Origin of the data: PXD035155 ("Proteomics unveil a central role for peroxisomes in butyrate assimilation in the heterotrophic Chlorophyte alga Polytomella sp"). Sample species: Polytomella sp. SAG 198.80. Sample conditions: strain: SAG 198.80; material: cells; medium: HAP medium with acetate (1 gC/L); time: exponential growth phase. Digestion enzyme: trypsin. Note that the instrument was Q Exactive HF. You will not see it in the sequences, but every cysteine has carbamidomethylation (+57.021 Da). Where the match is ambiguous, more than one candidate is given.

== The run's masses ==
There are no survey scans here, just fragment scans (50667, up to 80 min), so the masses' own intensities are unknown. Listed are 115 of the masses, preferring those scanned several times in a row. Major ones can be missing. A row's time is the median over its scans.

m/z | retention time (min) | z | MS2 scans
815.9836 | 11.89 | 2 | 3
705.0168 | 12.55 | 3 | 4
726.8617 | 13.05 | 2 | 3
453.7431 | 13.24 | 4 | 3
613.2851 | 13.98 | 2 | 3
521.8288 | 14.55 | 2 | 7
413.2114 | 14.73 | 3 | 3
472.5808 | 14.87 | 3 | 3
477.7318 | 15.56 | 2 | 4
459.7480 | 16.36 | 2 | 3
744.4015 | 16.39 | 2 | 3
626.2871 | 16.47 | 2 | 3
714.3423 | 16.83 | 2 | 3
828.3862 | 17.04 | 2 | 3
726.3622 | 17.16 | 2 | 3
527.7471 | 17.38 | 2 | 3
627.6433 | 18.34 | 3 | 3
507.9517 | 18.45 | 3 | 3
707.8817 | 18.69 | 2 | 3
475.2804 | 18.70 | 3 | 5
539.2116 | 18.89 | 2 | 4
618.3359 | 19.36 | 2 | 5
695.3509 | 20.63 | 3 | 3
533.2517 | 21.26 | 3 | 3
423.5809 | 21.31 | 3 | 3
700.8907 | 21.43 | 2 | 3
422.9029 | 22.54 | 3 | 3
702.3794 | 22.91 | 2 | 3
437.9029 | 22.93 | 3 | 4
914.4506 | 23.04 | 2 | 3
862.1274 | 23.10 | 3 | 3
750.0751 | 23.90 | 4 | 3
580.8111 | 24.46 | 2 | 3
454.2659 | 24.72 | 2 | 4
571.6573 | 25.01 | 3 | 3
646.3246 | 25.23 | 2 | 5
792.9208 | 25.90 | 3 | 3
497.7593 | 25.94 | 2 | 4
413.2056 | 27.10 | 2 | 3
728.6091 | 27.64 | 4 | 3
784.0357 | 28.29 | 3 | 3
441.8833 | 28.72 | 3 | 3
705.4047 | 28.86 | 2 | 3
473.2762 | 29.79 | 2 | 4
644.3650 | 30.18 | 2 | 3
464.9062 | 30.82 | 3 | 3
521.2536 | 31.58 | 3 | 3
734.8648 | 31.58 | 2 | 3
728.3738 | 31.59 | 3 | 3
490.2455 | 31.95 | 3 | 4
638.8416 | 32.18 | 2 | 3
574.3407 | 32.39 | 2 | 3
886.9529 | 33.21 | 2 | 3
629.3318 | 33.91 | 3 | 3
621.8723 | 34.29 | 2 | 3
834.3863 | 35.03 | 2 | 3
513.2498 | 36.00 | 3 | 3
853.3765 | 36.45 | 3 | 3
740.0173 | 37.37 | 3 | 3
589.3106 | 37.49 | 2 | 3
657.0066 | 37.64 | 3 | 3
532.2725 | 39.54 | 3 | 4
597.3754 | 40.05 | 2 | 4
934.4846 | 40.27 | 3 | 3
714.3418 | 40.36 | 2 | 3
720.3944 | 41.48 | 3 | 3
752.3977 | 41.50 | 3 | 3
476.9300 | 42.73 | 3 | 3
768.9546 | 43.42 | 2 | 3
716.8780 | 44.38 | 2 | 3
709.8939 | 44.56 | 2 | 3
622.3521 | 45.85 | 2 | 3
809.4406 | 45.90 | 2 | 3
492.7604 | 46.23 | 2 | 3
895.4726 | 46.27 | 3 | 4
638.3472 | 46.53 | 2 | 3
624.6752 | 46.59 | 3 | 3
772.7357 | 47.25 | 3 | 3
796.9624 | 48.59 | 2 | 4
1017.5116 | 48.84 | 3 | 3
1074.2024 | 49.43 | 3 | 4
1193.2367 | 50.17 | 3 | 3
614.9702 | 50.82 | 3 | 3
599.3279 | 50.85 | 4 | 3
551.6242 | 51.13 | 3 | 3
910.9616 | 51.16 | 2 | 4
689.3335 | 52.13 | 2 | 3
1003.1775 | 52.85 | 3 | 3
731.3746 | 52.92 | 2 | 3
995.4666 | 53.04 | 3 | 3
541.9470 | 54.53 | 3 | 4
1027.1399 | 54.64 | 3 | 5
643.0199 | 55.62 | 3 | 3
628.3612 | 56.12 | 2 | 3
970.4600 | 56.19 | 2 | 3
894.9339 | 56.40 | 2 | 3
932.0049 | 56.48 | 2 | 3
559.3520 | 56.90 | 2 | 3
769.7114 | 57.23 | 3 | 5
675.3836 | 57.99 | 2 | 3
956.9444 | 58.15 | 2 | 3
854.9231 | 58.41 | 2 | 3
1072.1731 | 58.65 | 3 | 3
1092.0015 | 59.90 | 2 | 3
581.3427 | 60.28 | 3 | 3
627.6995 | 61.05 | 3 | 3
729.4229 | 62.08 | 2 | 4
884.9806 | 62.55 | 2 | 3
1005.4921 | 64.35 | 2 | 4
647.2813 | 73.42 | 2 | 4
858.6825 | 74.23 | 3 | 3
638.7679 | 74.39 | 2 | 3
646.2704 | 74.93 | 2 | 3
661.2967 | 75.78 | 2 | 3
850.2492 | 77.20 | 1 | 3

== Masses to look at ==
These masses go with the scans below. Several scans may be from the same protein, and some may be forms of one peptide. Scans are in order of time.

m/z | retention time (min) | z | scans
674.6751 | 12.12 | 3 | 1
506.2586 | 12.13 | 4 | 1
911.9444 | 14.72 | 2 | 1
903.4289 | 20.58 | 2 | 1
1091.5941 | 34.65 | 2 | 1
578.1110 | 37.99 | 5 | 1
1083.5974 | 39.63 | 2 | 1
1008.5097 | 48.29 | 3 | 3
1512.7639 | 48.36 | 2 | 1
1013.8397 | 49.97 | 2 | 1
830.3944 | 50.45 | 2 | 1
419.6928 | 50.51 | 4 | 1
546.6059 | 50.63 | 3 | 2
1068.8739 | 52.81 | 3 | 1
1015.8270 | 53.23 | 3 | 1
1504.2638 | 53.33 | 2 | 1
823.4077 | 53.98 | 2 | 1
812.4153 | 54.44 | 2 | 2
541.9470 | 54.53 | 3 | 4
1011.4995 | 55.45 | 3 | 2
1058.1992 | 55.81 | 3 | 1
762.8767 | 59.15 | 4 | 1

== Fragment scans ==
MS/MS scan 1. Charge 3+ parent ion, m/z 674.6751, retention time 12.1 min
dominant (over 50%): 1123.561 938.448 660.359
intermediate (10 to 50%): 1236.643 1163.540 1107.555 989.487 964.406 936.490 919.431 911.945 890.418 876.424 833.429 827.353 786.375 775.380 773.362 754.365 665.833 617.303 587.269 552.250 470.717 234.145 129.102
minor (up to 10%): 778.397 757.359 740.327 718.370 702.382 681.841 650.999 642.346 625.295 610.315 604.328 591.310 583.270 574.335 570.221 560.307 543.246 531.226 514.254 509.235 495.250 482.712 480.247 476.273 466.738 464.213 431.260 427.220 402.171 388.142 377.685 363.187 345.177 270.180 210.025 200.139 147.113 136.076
First choice: AKANSDAQLGKYDPSIESK
Confidence: 0.99
Alternative assignments: -
Source protein: a variant or close relative of Fructose-bisphosphate aldolase (PPAR00522_LOCUS4779, A0A7S0USX9, Polytomella parva)
Marked peaks:
y1	147.113
y2	234.145
y3	363.187
y4	476.273
y6	660.359
y7	775.380
y8	938.448
y10	1123.561
y11	1236.643
y13^2	718.370
y16^2	876.424
y17^2	911.945
y18^3	650.999
b2	200.139
b6	587.269
b8	786.375
b13^2	681.841
y1-H2O	129.102
y3-H2O	345.177
y6-H2O	642.346
y11-NH3^2	610.315
int PSIE	427.220
int GKYD	464.213
int PSIES	514.254
immonium Y	136.076

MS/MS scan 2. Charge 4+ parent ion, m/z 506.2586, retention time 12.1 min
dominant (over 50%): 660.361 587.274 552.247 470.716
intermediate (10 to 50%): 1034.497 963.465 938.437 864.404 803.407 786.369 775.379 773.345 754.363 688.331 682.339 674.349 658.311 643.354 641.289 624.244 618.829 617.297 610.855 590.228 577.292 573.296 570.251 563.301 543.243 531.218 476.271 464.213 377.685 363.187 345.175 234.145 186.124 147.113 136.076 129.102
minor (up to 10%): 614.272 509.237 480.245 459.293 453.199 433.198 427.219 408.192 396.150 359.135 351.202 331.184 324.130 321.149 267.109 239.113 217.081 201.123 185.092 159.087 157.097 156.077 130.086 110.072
Same neutral mass as scan 1, in a different charge state and at about the same time. Recurring here: scan 1's b8, y1, y2, y3, y4, y6, y7 and y8.
First choice: AKANSDAQLGKYDPSIESK
Confidence: 0.99
Alternative assignments: -
Source protein: a variant or close relative of Fructose-bisphosphate aldolase (PPAR00522_LOCUS4779, A0A7S0USX9, Polytomella parva)
Marked peaks:
y1	147.113
y2	234.145
y3	363.187
y4	476.271
y5	563.301
y6	660.361
y7	775.379
y8	938.437
y11^2	618.829
b6	587.274
b7	658.311
b8	786.369
y1-H2O	129.102
y1-NH3	130.086
y3-H2O	345.175
y12-NH3^2	674.349
b6-NH3	570.251
b7-NH3	641.289
b7-NH3^2	321.149
int PSIE	427.219
int GKYD	464.213
immonium Y	136.076

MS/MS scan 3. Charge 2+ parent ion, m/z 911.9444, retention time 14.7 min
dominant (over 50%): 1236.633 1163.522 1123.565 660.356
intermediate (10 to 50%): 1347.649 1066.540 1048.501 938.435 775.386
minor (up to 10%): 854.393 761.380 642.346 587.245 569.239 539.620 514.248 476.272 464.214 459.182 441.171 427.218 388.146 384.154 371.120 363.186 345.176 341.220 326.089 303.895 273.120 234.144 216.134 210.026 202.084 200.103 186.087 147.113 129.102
Relative to scan 1, the neutral mass is about 199.13 Da lighter. Shared peaks include that scan's y1, y2, y3, y4, y6, y7, y10 and y11. Moved by the same mass: that scan's b6 to 388.146 (b4 here), b8 to 587.245 (b6 here).
First choice: ANSDAQLGKYDPSIESK
Confidence: 0.99
Alternative assignments: -
Source protein: a variant or close relative of Fructose-bisphosphate aldolase (PPAR00522_LOCUS4779, A0A7S0USX9, Polytomella parva)
Marked peaks:
y1	147.113
y2	234.144
y3	363.186
y4	476.272
y6	660.356
y7	775.386
y9	1066.540
y10	1123.565
y11	1236.633
b2	186.087
b3	273.120
b4	388.146
b5	459.182
b6	587.245
b10	1048.501
b11	1163.522
y1-H2O	129.102
y2-H2O	216.134
y3-H2O	345.176
y6-H2O	642.346
b4-NH3	371.120
b5-H2O	441.171
int AQ	200.103
int NS	202.084
int PSIE	427.218
int GKYD	464.214
int PSIES	514.248

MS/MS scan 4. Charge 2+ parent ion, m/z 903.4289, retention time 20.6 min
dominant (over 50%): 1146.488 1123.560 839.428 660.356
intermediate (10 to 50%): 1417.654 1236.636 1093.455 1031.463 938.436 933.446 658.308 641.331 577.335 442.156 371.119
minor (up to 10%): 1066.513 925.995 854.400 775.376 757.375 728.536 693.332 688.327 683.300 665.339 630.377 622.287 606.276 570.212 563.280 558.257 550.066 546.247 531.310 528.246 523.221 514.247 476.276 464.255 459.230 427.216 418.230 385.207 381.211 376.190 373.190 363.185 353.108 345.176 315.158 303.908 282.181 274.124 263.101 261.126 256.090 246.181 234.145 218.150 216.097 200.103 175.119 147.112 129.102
Against scan 3, this peptide measures about 17.03 Da lighter. Recurring here: scan 3's y1, y2, y3, y4, y6, y7, y10 and y11. Shifted by that mass: scan 3's b3 to 256.090, b4 to 371.119, b5 to 442.156, b6 to 570.212, b10 to 1031.463.
First choice: AN[Ammonia-loss]SDAQLGKYDPSIESK
Confidence: 0.70
Alternative assignments: -
Source protein: a variant or close relative of Fructose-bisphosphate aldolase (PPAR00522_LOCUS4779, A0A7S0USX9, Polytomella parva), if the peptide is right
Marked peaks:
y1	147.112
y2	234.145
y3	363.185
y4	476.276
y6	660.356
y7	775.376
y8	938.436
y10	1123.560
y11	1236.636
b3	256.090
b4	371.119
b5	442.156
b6	570.212
b7	683.300
b10	1031.463
b11	1146.488
b12^2	622.287
y1-H2O	129.102
y3-H2O	345.176
y7-H2O	757.375
b4-H2O	353.108
int AQ	200.103
int PSIE	427.216
int PSIES	514.247

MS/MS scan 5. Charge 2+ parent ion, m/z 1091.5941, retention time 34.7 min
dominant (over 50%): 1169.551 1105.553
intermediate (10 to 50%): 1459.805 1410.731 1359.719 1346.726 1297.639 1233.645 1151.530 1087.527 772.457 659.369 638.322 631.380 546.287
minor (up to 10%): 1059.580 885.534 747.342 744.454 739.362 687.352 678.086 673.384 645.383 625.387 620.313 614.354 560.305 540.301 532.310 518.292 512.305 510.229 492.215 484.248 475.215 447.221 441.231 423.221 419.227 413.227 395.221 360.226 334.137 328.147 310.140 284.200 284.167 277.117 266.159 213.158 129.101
First choice: VIFEGILLKPSM[Oxidation]VTPGAEHK
Confidence: 0.99
Alternative assignments: -
Source protein: a variant or close relative of Fructose-bisphosphate aldolase (PPAR00522_LOCUS4779, A0A7S0USX9, Polytomella parva)
Marked peaks:
y2	284.167
y4	484.248
y6	638.322
y7	739.362
y11	1169.551
y12	1297.639
y13	1410.731
b2	213.158
b3	360.226
b5	546.287
b6	659.369
b7	772.457
b8	885.534
y1-H2O	129.101
y2-H2O	266.159
y6-H2O	620.313
y11-CH4SO	1105.553
y11-H2O	1151.530
y12-CH4SO	1233.645
y13-CH4SO	1346.726
y14-CH4SO	1459.805
a5	518.292
a7	744.454
int FE	277.117
int FEG	334.137
int IFEG	447.221
int PGAEH	492.215

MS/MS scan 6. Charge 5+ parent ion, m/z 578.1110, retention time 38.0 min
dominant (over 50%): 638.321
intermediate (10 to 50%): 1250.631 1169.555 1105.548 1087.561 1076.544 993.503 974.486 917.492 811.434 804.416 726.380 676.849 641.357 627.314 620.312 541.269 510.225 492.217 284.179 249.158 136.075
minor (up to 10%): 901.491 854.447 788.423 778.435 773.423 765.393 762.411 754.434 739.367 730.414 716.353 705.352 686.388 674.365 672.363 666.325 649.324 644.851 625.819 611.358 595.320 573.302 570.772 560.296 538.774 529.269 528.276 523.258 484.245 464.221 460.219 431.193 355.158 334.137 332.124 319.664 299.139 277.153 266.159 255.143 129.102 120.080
Against scan 5, the neutral mass is about 704.34 Da heavier. Recurring here: scan 5's y4, y6, y7 and y11. Moved by the same mass: that scan's b2 to 917.492 (b8 here), b5 to 1250.631 (b11 here).
First choice: YLADNKVIFEGILLKPSM[Oxidation]VTPGAEHK
Confidence: 0.90
Alternative assignments: -
Source protein: a variant or close relative of Fructose-bisphosphate aldolase (PPAR00522_LOCUS4779, A0A7S0USX9, Polytomella parva)
Marked peaks:
y4	484.245
y5	541.269
y6	638.321
y6^2	319.664
y7	739.367
y11	1169.555
y12^2	649.324
y14^2	762.411
b2	277.153
b6	705.352
b7	804.416
b8	917.492
b11	1250.631
b11^2	625.819
y1-H2O	129.102
y2-H2O	266.159
y5-H2O	523.258
y6-H2O	620.312
y11-CH4SO	1105.548
y14-CH4SO^2	730.414
a2	249.158
int PSM[Oxidation]	332.124
int FEG	334.137
int PGAE	355.158
int PSM[Oxidation]V	431.193
int KPSM[Oxidation]	460.219
int PGAEH	492.217
immonium F	120.080
immonium Y	136.075
Another precursor seems to contribute: LGLVVLM[Oxidation]DIVHSHASK (3+), giving y5 529.269, y6 666.325, y7 765.393, y9 993.503

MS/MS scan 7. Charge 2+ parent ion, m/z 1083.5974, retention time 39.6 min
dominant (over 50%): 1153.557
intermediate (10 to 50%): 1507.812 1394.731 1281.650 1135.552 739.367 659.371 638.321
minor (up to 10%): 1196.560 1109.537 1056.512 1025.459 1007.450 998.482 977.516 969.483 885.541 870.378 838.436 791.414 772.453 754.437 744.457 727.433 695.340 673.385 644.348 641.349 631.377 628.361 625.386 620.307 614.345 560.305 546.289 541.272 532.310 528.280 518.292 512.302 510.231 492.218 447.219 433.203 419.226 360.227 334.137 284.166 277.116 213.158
Compared with scan 5, this peptide measures about 15.99 Da lighter. Recurring here: scan 5's b3, b5, b6, b7, b8, y2, y6 and y7. Shifted by that mass: that scan's y11 to 1153.557, y12 to 1281.650, y13 to 1394.731.
First choice: VIFEGILLKPSMVTPGAEHK
Confidence: 0.99
Alternative assignments: -
Source protein: a variant or close relative of Fructose-bisphosphate aldolase (PPAR00522_LOCUS4779, A0A7S0USX9, Polytomella parva)
Marked peaks:
y2	284.166
y5	541.272
y6	638.321
y7	739.367
y8	838.436
y9	969.483
y10	1056.512
y11	1153.557
y12	1281.650
y13	1394.731
y14	1507.812
y18^2	977.516
b2	213.158
b3	360.227
b5	546.289
b6	659.371
b7	772.453
b8	885.541
y6-H2O	620.307
y11-H2O	1135.552
b5-H2O	528.280
b7-H2O	754.437
a5	518.292
a6	631.377
a7	744.457
int FE	277.116
int FEG	334.137
int IFEG	447.219
int PGAEH	492.218

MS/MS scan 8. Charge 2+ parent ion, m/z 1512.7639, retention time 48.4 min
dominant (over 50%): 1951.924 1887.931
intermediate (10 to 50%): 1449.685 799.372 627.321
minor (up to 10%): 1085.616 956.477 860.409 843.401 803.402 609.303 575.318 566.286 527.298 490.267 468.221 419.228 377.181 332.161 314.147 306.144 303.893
First choice: YAAIAQNAGLVPIVEPEILM[Oxidation]DGDHSIDR with an M+1 precursor
Confidence: 0.85
Alternative assignments: -
Source protein: Fructose-bisphosphate aldolase (PPAR00522_LOCUS4779, A0A7S0USX9, Polytomella parva)
Marked peaks:
y5	627.321
y7	799.372
y17	1951.924
b3	306.144
b4	419.228
b5	490.267
b8	803.402
y5-H2O	609.303
y13-CH4SO	1449.685
y17-CH4SO	1887.931
b9-NH3	843.401
b10-NH3	956.477
int AQN	314.147

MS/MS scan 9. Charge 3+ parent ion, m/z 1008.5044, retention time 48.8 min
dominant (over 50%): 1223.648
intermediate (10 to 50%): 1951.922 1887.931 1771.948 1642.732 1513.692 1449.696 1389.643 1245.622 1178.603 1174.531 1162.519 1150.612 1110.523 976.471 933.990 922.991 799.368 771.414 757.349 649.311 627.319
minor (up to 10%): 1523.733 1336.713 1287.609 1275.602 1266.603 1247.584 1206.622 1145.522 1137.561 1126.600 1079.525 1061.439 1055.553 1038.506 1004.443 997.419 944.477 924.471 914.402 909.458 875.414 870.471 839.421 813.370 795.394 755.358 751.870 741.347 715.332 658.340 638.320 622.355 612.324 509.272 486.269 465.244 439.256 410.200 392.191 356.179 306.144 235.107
First choice: YAAIAQNAGLVPIVEPEILM[Oxidation]DGDHSIDR
Confidence: 0.90
Alternative assignments: -
Source protein: Fructose-bisphosphate aldolase (PPAR00522_LOCUS4779, A0A7S0USX9, Polytomella parva)
Marked peaks:
y5	627.319
y7	799.368
y8	914.402
y9	1061.439
y11	1287.609
y13	1513.692
y13^2	757.349
y14	1642.732
y17	1951.922
y17^2	976.471
b2	235.107
b3	306.144
y13-CH4SO	1449.696
y17-CH4SO	1887.931
y17-CH4SO^2	944.477
y21-H2O^2	1137.561
b7-NH3	715.332
b11-NH3	1055.553
int PIVE	439.256

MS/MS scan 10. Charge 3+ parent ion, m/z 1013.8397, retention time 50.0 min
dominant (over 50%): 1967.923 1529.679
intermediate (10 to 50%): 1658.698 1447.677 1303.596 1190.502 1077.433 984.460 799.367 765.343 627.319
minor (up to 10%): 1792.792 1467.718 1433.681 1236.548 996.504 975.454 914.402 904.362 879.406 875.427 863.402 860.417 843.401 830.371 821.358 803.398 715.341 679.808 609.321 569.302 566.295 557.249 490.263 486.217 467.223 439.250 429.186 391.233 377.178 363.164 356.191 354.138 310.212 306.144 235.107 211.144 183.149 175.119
Against scan 9, this peptide measures about 16.01 Da heavier. Shared peaks include that scan's b2, b3, y5, y7 and y8. Shifted by that mass, divided by the ion's charge: scan 9's y9 to 1077.433, y11 to 1303.596, y13 to 1529.679, y13^2 to 765.343, y17 to 1967.923.
First choice: YAAIAQNAGLVPIVEPEILM[Dioxidation]DGDHSIDR
Confidence: 0.90
Alternative assignments: -
Source protein: Fructose-bisphosphate aldolase (PPAR00522_LOCUS4779, A0A7S0USX9, Polytomella parva)
Marked peaks:
y1	175.119
y5	627.319
y7	799.367
y8	914.402
y9	1077.433
y10	1190.502
y11	1303.596
y13	1529.679
y13^2	765.343
y15^2	879.406
y17	1967.923
y17^2	984.460
b2	235.107
b3	306.144
b5	490.263
b8	803.398
b9	860.417
y5-H2O	609.321
y6-NH3^2	363.164
y14-NH3^2	821.358
y17-H2O^2	975.454
b7-NH3	715.341
b9-NH3	843.401
int PI-CO	183.149
int PI	211.144
int LVP	310.212
int NAGL	356.191
int PIVE	439.250

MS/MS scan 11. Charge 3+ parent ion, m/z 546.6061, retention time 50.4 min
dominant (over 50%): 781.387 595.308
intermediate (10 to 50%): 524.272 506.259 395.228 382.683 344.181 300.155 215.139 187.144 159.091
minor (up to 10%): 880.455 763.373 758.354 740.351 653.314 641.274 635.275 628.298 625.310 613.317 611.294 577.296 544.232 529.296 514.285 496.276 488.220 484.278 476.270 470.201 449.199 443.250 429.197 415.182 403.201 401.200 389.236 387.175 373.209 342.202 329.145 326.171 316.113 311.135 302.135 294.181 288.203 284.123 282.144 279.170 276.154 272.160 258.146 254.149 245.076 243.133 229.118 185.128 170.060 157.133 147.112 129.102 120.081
First choice: TLEVAEDVWAETFK
Confidence: 0.99
Alternative assignments: -
Source protein: Fructose-bisphosphate aldolase (PPAR00522_LOCUS4779, A0A7S0USX9, Polytomella parva)
Marked peaks:
y1	147.112
y2	294.181
y3	395.228
y4	524.272
y5	595.308
y6	781.387
y7	880.455
b2	215.139
b3	344.181
b4	443.250
b5	514.285
b7	758.354
y1-H2O	129.102
y4-H2O	506.259
y5-H2O	577.296
y6-H2O	763.373
y6-NH3^2	382.683
b3-H2O	326.171
b5-H2O	496.276
b7-H2O	740.351
a2	187.144
int EV	229.118
int LE	243.133
int ED	245.076
int EVA-H2O	282.144
int AET-H2O	284.123
int EVA	300.155
int AET	302.135
int AED	316.113
int LEV	342.202
int VAED	415.182
int EVAE	429.197
int AETF	449.199
immonium F	120.081
immonium W	159.091

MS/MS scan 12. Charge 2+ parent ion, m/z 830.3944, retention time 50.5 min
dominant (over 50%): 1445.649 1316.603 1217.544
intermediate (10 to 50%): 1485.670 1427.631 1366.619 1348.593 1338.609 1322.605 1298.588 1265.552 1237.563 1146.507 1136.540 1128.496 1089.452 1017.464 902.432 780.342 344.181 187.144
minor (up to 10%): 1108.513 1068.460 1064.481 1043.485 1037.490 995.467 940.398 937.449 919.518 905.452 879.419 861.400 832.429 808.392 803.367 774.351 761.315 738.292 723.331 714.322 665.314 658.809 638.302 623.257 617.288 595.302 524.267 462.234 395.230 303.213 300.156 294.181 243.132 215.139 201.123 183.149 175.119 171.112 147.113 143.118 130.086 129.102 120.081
Compared with scan 11, this peptide measures about 21.98 Da heavier. Shared peaks include scan 11's b2, b3, y1, y2, y3, y4 and y5. Shifted by that mass: that scan's b7 to 780.342.
First choice: TLEVAEDVWAETFK and a sodium ion in place of a proton (+21.982 Da), position not fixed by the fragments
Confidence: 0.90
Alternative assignments: -
Source protein: Fructose-bisphosphate aldolase (PPAR00522_LOCUS4779, A0A7S0USX9, Polytomella parva)
Marked peaks:
y1	147.113
y2	294.181
y3	395.230
y4	524.267
y5	595.302
y8	995.467
y9	1146.507
y10	1217.544
y11	1316.603
y11^2	658.809
y12	1445.649
y12^2	723.331
b2	215.139
b3	344.181
b6	665.314
b7	780.342
b8	879.419
b10	1136.540
b11	1265.552
b12	1366.619
y1-H2O	129.102
y1-NH3	130.086
y9-H2O	1128.496
y11-H2O	1298.588
y12-H2O	1427.631
y12-H2O^2	714.322
b8-H2O	861.400
b12-H2O	1348.593
a2	187.144
a11	1237.563
a12	1338.609
int VA-CO	143.118
int VA	171.112
int LE	243.132
int EVA	300.156
immonium F	120.081

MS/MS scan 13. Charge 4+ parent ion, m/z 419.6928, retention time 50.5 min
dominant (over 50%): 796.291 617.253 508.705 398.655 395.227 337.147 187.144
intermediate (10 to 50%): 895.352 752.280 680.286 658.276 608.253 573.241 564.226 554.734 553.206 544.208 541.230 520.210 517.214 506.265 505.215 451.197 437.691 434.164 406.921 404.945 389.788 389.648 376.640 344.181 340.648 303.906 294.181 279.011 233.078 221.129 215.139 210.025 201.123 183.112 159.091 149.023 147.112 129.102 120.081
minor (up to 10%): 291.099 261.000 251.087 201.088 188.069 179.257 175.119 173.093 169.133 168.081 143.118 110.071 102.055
Against scan 11, this peptide measures about 37.95 Da heavier. Shared peaks include that scan's b2, b3, y1, y2 and y3. Moved by the same mass: scan 11's b7 to 796.291.
First choice: TLEVAEDVWAETFK with a calcium ion in place of two protons (+37.947 Da); the site is not settled
Confidence: 0.90
Alternative assignments: -
Source protein: Fructose-bisphosphate aldolase (PPAR00522_LOCUS4779, A0A7S0USX9, Polytomella parva)
Marked peaks:
y1	147.112
y2	294.181
y3	395.227
y8^2	517.214
y10^2	617.253
b2	215.139
b3	344.181
b7	796.291
y1-H2O	129.102
y4-H2O	506.265
y8-NH3^2	508.705
y10-H2O^2	608.253
y11-NH3^2	658.276
a2	187.144
immonium E	102.055
immonium F	120.081
immonium W	159.091

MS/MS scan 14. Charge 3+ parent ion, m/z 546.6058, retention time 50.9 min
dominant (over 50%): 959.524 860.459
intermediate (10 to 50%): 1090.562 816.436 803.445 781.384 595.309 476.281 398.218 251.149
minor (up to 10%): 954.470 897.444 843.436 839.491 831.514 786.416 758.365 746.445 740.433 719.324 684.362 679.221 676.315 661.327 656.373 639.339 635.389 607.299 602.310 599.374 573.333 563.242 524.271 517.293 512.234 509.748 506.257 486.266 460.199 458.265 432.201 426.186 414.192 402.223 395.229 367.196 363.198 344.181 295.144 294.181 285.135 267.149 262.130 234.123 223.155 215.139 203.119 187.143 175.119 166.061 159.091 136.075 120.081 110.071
Same precursor as scan 11. The peaks in common include that scan's b2, b3, y2, y3, y4, y5 and y6.
First choice: TLEVAEDVWAETFK
Confidence: 0.99
Alternative assignments: -
Source protein: Fructose-bisphosphate aldolase (PPAR00522_LOCUS4779, A0A7S0USX9, Polytomella parva)
Marked peaks:
y2	294.181
y3	395.229
y4	524.271
y5	595.309
y6	781.384
b2	215.139
b3	344.181
y4-H2O	506.257
a2	187.143
immonium F	120.081
immonium W	159.091

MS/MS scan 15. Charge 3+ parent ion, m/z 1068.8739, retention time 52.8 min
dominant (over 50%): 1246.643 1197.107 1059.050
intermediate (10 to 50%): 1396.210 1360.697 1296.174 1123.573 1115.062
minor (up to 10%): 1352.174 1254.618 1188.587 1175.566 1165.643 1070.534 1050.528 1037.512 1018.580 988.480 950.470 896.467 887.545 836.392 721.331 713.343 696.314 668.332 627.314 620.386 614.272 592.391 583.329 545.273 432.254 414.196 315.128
First choice: RVPPAVPGIMFLSGGQSEMEATLNLNAM[Dioxidation]NK
Confidence: 0.35
Alternative assignments: -
Source protein: a variant or close relative of Fructose-bisphosphate aldolase (PPAR00522_LOCUS4779, A0A7S0USX9, Polytomella parva), if the peptide is right
Marked peaks:
y7	836.392
y9	1050.528
b6	620.386
b9	887.545
b10	1018.580
b11	1165.643
b11^2	583.329
a6	592.391

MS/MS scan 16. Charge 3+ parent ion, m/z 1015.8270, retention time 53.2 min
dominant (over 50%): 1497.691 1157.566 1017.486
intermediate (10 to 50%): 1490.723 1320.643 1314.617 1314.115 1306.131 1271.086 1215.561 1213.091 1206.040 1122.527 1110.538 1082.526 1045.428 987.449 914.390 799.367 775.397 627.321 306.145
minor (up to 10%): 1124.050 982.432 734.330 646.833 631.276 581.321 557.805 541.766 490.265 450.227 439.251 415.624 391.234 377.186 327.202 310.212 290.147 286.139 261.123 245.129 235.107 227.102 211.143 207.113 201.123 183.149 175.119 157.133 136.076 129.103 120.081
First choice: YAAIAQNAGLVPIVEPEILMDGDHSIDR with a potassium ion in place of a proton (+37.956 Da) (unlocalised)
Confidence: 0.40
Alternative assignments: -
Source protein: Fructose-bisphosphate aldolase (PPAR00522_LOCUS4779, A0A7S0USX9, Polytomella parva), if the peptide is right
Marked peaks:
y1	175.119
y2	290.147
y5	627.321
y7	799.367
y8	914.390
y9	1045.428
y13	1497.691
y17^2	987.449
y21^2	1157.566
y24^2	1314.115
b2	235.107
b3	306.145
b5	490.265
a2	207.113
int PI-CO	183.149
int SI	201.123
int PI	211.143
int PE	227.102
int LVP	310.212
int AAIA	327.202
immonium Y	136.076

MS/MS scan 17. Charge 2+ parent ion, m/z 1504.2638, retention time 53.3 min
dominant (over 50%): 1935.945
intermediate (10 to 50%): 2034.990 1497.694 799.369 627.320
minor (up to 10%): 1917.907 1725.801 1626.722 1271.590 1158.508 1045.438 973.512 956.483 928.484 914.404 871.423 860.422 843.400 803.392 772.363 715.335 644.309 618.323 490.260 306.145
Relative to scan 9, the neutral mass is about 15.98 Da lighter. The peaks in common include scan 9's b3, y5, y7 and y8. Moved by the same mass: scan 9's y9 to 1045.438, y13 to 1497.694, y14 to 1626.722, y17 to 1935.945.
First choice: YAAIAQNAGLVPIVEPEILMDGDHSIDR
Confidence: 0.99
Alternative assignments: -
Source protein: Fructose-bisphosphate aldolase (PPAR00522_LOCUS4779, A0A7S0USX9, Polytomella parva)
Marked peaks:
y5	627.320
y7	799.369
y8	914.404
y9	1045.438
y10	1158.508
y11	1271.590
y13	1497.694
y14	1626.722
y15	1725.801
y17	1935.945
y18	2034.990
b3	306.145
b5	490.260
b6	618.323
b8	803.392
b9	860.422
b10	973.512
y17-H2O	1917.907
b7-NH3	715.335
b9-NH3	843.400
b10-NH3	956.483

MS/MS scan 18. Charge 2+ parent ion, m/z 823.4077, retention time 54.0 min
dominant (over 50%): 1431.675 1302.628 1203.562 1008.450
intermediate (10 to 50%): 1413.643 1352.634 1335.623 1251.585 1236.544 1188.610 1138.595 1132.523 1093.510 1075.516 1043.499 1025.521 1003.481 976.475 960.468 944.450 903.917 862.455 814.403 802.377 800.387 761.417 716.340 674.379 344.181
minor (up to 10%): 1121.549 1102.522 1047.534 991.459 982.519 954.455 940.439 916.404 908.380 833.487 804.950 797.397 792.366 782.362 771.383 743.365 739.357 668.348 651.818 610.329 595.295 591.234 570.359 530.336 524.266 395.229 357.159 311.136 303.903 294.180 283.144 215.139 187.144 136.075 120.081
First choice: TLEVAESIWAETFK plus a sodium ion in place of a proton (+21.982 Da), site not determined
Confidence: 0.90
Alternative assignments: -
Source protein: a variant or close relative of Fructose-bisphosphate aldolase (PPAR00522_LOCUS4779, A0A7S0USX9, Polytomella parva)
Marked peaks:
y2	294.180
y3	395.229
y8	1003.481
y9	1132.523
y10	1203.562
y11	1302.628
y11^2	651.818
y12	1431.675
y12^2	716.340
b2	215.139
b3	344.181
b11	1251.585
b12	1352.634
a2	187.144
prec-H2O^2	814.403
immonium F	120.081

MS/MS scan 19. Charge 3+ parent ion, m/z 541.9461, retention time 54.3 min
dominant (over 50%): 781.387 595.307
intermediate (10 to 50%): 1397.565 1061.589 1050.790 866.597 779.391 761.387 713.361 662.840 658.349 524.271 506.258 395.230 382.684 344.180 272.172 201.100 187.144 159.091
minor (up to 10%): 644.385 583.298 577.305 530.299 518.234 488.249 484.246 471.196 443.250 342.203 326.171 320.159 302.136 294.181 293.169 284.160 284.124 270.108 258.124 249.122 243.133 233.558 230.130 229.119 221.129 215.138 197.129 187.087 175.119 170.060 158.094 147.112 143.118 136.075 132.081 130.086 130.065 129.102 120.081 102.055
Relative to scan 18, the neutral mass is about 21.98 Da lighter. Shared peaks include that scan's b2, b3, y2 and y3.
First choice: TLEVAESIWAETFK
Confidence: 0.99
Alternative assignments: -
Source protein: a variant or close relative of Fructose-bisphosphate aldolase (PPAR00522_LOCUS4779, A0A7S0USX9, Polytomella parva)
Marked peaks:
y1	147.112
y2	294.181
y3	395.230
y4	524.271
y5	595.307
y6	781.387
b2	215.138
b3	344.180
b4	443.250
y1-H2O	129.102
y1-NH3	130.086
y4-H2O	506.258
y5-H2O	577.305
y6-NH3^2	382.684
b2-H2O	197.129
b3-H2O	326.171
a2	187.144
int TF-CO	221.129
int EV	229.119
int WA-CO	230.130
int LE	243.133
int TF	249.122
int WA	258.124
int AET-H2O	284.124
int AET	302.136
int LEV	342.203
immonium E	102.055
immonium F	120.081
immonium W	159.091

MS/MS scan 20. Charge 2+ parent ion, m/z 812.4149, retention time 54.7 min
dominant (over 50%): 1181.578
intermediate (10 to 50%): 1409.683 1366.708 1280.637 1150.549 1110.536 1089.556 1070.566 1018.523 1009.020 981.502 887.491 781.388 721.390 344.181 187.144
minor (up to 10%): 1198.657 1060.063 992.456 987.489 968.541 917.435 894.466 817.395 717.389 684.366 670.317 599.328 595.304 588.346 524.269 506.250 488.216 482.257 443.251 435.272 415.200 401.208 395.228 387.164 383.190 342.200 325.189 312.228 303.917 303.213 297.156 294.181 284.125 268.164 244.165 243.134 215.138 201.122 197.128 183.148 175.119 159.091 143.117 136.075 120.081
The same neutral mass as scan 19, at another charge and at about the same time. Shared peaks include scan 19's b2, b3, b4, y2, y3, y4, y5 and y6.
First choice: TLEVAESIWAETFK
Confidence: 0.99
Alternative assignments: -
Source protein: a variant or close relative of Fructose-bisphosphate aldolase (PPAR00522_LOCUS4779, A0A7S0USX9, Polytomella parva)
Marked peaks:
y2	294.181
y3	395.228
y4	524.269
y5	595.304
y6	781.388
y7	894.466
y8	981.502
y9	1110.536
y10	1181.578
y11	1280.637
y12	1409.683
b2	215.138
b3	344.181
b4	443.251
y8-H2O^2	482.257
b2-H2O	197.128
a2	187.144
int SI	201.122
int LE	243.134
int LEV	342.200
int WAE	387.164
int WAET	488.216
immonium F	120.081
immonium W	159.091

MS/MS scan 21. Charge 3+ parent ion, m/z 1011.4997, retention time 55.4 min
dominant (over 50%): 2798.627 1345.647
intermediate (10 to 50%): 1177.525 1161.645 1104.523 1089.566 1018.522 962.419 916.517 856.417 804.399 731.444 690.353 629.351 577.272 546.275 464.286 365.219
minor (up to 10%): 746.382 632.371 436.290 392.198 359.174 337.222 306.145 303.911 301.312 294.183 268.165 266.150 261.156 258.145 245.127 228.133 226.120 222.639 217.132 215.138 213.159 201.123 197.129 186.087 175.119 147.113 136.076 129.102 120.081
First choice: VPPAVPGIMFLSGGQSEM[Oxidation]EATLNLNAMNK
Confidence: 0.55
Alternative assignments: VPPAVPGIM[Oxidation]FLSGGQSEMEATLNLNAMNK (0.35)
The peaks do not settle the modification site.
Source protein: a variant or close relative of Fructose-bisphosphate aldolase (PPAR00522_LOCUS4779, A0A7S0USX9, Polytomella parva)
Marked peaks (top candidate):
y1	147.113
y2	261.156
y3	392.198
y5	577.272
y6	690.353
y7	804.399
y9	1018.522
y10	1089.566
b2	197.129
b3	294.183
b4	365.219
b5	464.286
b8	731.444
y1-H2O	129.102
a4	337.222
a5	436.290
int LSG	258.145
int PPA	266.150
int PAV	268.165
int PGIMF	546.275
immonium F	120.081

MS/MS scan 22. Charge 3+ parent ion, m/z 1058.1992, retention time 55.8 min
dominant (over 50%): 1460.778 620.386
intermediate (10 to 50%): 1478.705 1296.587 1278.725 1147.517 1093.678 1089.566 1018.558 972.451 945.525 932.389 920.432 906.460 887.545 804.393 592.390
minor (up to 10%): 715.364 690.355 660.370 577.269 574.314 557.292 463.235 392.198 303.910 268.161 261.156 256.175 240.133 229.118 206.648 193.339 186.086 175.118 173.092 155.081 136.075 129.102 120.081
First choice: RVPPAVPGIMFLSGGQSEMEATLNLNAMNK
Confidence: 0.90
Alternative assignments: -
Source protein: a variant or close relative of Fructose-bisphosphate aldolase (PPAR00522_LOCUS4779, A0A7S0USX9, Polytomella parva)
Marked peaks:
y2	261.156
y3	392.198
y4	463.235
y5	577.269
y6	690.355
y7	804.393
y10	1089.566
y13	1478.705
b2	256.175
b6	620.386
b9	887.545
b12	1278.725
y1-H2O	129.102
b2-NH3^2	120.081
b11-H2O^2	574.314
a6	592.390

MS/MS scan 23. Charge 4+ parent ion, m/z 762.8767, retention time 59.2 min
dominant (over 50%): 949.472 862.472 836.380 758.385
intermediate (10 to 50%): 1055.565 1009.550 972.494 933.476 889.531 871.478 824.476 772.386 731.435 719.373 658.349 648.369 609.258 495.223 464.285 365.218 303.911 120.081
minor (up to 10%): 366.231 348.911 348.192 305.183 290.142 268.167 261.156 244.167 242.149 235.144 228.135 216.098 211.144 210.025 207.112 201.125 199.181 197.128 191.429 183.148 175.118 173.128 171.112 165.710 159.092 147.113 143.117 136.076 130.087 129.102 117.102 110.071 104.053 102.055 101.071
First choice: VPPAVPGIMFLSGGQSEMEATLNLNSM[Oxidation]NK
Confidence: 0.80
Alternative assignments: VPPAVPGIMFLSGGQSEMEATLNLNAM[Dioxidation]NK (0.05)
Different peptides fit this precursor.
Source protein: Fructose-bisphosphate aldolase (PPAR00522_LOCUS4779, A0A7S0USX9, Polytomella parva), if the peptide is right
Marked peaks (top candidate):
y1	147.113
y2	261.156
y4	495.223
y5	609.258
y7	836.380
y8	949.472
b2	197.128
b4	365.218
b5	464.285
b8	731.435
b9	862.472
b10	1009.550
y1-H2O	129.102
y1-NH3	130.087
y6-CH4SO	658.349
y7-CH4SO	772.386
prec-H2O^4	758.385
int AV-CO	143.117
int AV	171.112
int LS-CO	173.128
int LS	201.125
int QS	216.098
int LN	228.135
int PAV	268.167
int FLS	348.192
immonium Q	101.071
immonium E	102.055
immonium M	104.053
immonium F	120.081

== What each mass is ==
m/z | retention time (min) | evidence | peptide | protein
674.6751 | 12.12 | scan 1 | AKANSDAQLGKYDPSIESK | a variant or close relative of Fructose-bisphosphate aldolase (A0A7S0USX9)
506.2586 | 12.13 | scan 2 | AKANSDAQLGKYDPSIESK | a variant or close relative of Fructose-bisphosphate aldolase (A0A7S0USX9)
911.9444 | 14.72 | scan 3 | ANSDAQLGKYDPSIESK | a variant or close relative of Fructose-bisphosphate aldolase (A0A7S0USX9)
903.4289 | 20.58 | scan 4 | AN[Ammonia-loss]SDAQLGKYDPSIESK (uncertain) | a variant or close relative of Fructose-bisphosphate aldolase (A0A7S0USX9), if the peptide is right
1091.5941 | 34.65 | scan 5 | VIFEGILLKPSM[Oxidation]VTPGAEHK | a variant or close relative of Fructose-bisphosphate aldolase (A0A7S0USX9)
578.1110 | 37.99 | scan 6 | YLADNKVIFEGILLKPSM[Oxidation]VTPGAEHK | a variant or close relative of Fructose-bisphosphate aldolase (A0A7S0USX9)
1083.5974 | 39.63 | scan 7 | VIFEGILLKPSMVTPGAEHK | a variant or close relative of Fructose-bisphosphate aldolase (A0A7S0USX9)
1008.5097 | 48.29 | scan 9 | YAAIAQNAGLVPIVEPEILM[Oxidation]DGDHSIDR | Fructose-bisphosphate aldolase (A0A7S0USX9)
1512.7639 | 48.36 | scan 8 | YAAIAQNAGLVPIVEPEILM[Oxidation]DGDHSIDR with an M+1 precursor | Fructose-bisphosphate aldolase (A0A7S0USX9)
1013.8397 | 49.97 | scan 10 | YAAIAQNAGLVPIVEPEILM[Dioxidation]DGDHSIDR | Fructose-bisphosphate aldolase (A0A7S0USX9)
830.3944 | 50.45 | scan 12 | TLEVAEDVWAETFK with a sodium ion in place of a proton (+21.982 Da); the site is not settled | Fructose-bisphosphate aldolase (A0A7S0USX9)
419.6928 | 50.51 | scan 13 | TLEVAEDVWAETFK and a calcium ion in place of two protons (+37.947 Da), position not fixed by the fragments | Fructose-bisphosphate aldolase (A0A7S0USX9)
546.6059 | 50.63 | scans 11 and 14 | TLEVAEDVWAETFK | Fructose-bisphosphate aldolase (A0A7S0USX9)
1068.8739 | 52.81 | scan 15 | RVPPAVPGIMFLSGGQSEMEATLNLNAM[Dioxidation]NK (only a guess) | a variant or close relative of Fructose-bisphosphate aldolase (A0A7S0USX9), if the peptide is right
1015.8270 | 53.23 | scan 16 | YAAIAQNAGLVPIVEPEILMDGDHSIDR with a potassium ion in place of a proton (+37.956 Da) (unlocalised) (only a guess) | Fructose-bisphosphate aldolase (A0A7S0USX9), if the peptide is right
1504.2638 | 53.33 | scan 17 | YAAIAQNAGLVPIVEPEILMDGDHSIDR | Fructose-bisphosphate aldolase (A0A7S0USX9)
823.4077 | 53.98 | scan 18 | TLEVAESIWAETFK with a sodium ion in place of a proton (+21.982 Da); the site is not settled | a variant or close relative of Fructose-bisphosphate aldolase (A0A7S0USX9)
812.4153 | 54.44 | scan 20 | TLEVAESIWAETFK | a variant or close relative of Fructose-bisphosphate aldolase (A0A7S0USX9)
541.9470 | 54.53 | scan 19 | TLEVAESIWAETFK | a variant or close relative of Fructose-bisphosphate aldolase (A0A7S0USX9)
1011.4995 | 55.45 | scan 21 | VPPAVPGIMFLSGGQSEM[Oxidation]EATLNLNAMNK (site uncertain) | a variant or close relative of Fructose-bisphosphate aldolase (A0A7S0USX9)
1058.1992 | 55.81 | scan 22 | RVPPAVPGIMFLSGGQSEMEATLNLNAMNK | a variant or close relative of Fructose-bisphosphate aldolase (A0A7S0USX9)
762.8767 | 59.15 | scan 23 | VPPAVPGIMFLSGGQSEMEATLNLNSM[Oxidation]NK (uncertain) | Fructose-bisphosphate aldolase (A0A7S0USX9), if the peptide is right

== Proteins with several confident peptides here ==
- Scans 1, 2, 3, 5, 6, 7, 8, 9, 10, 11, 12, 13, 14, 17, 18, 19, 20, 21 and 22: 9 peptides of Fructose-bisphosphate aldolase (PPAR00522_LOCUS4779, A0A7S0USX9, Polytomella parva) or of its close relatives. Scans 4, 15, 16 and 23 may belong here too.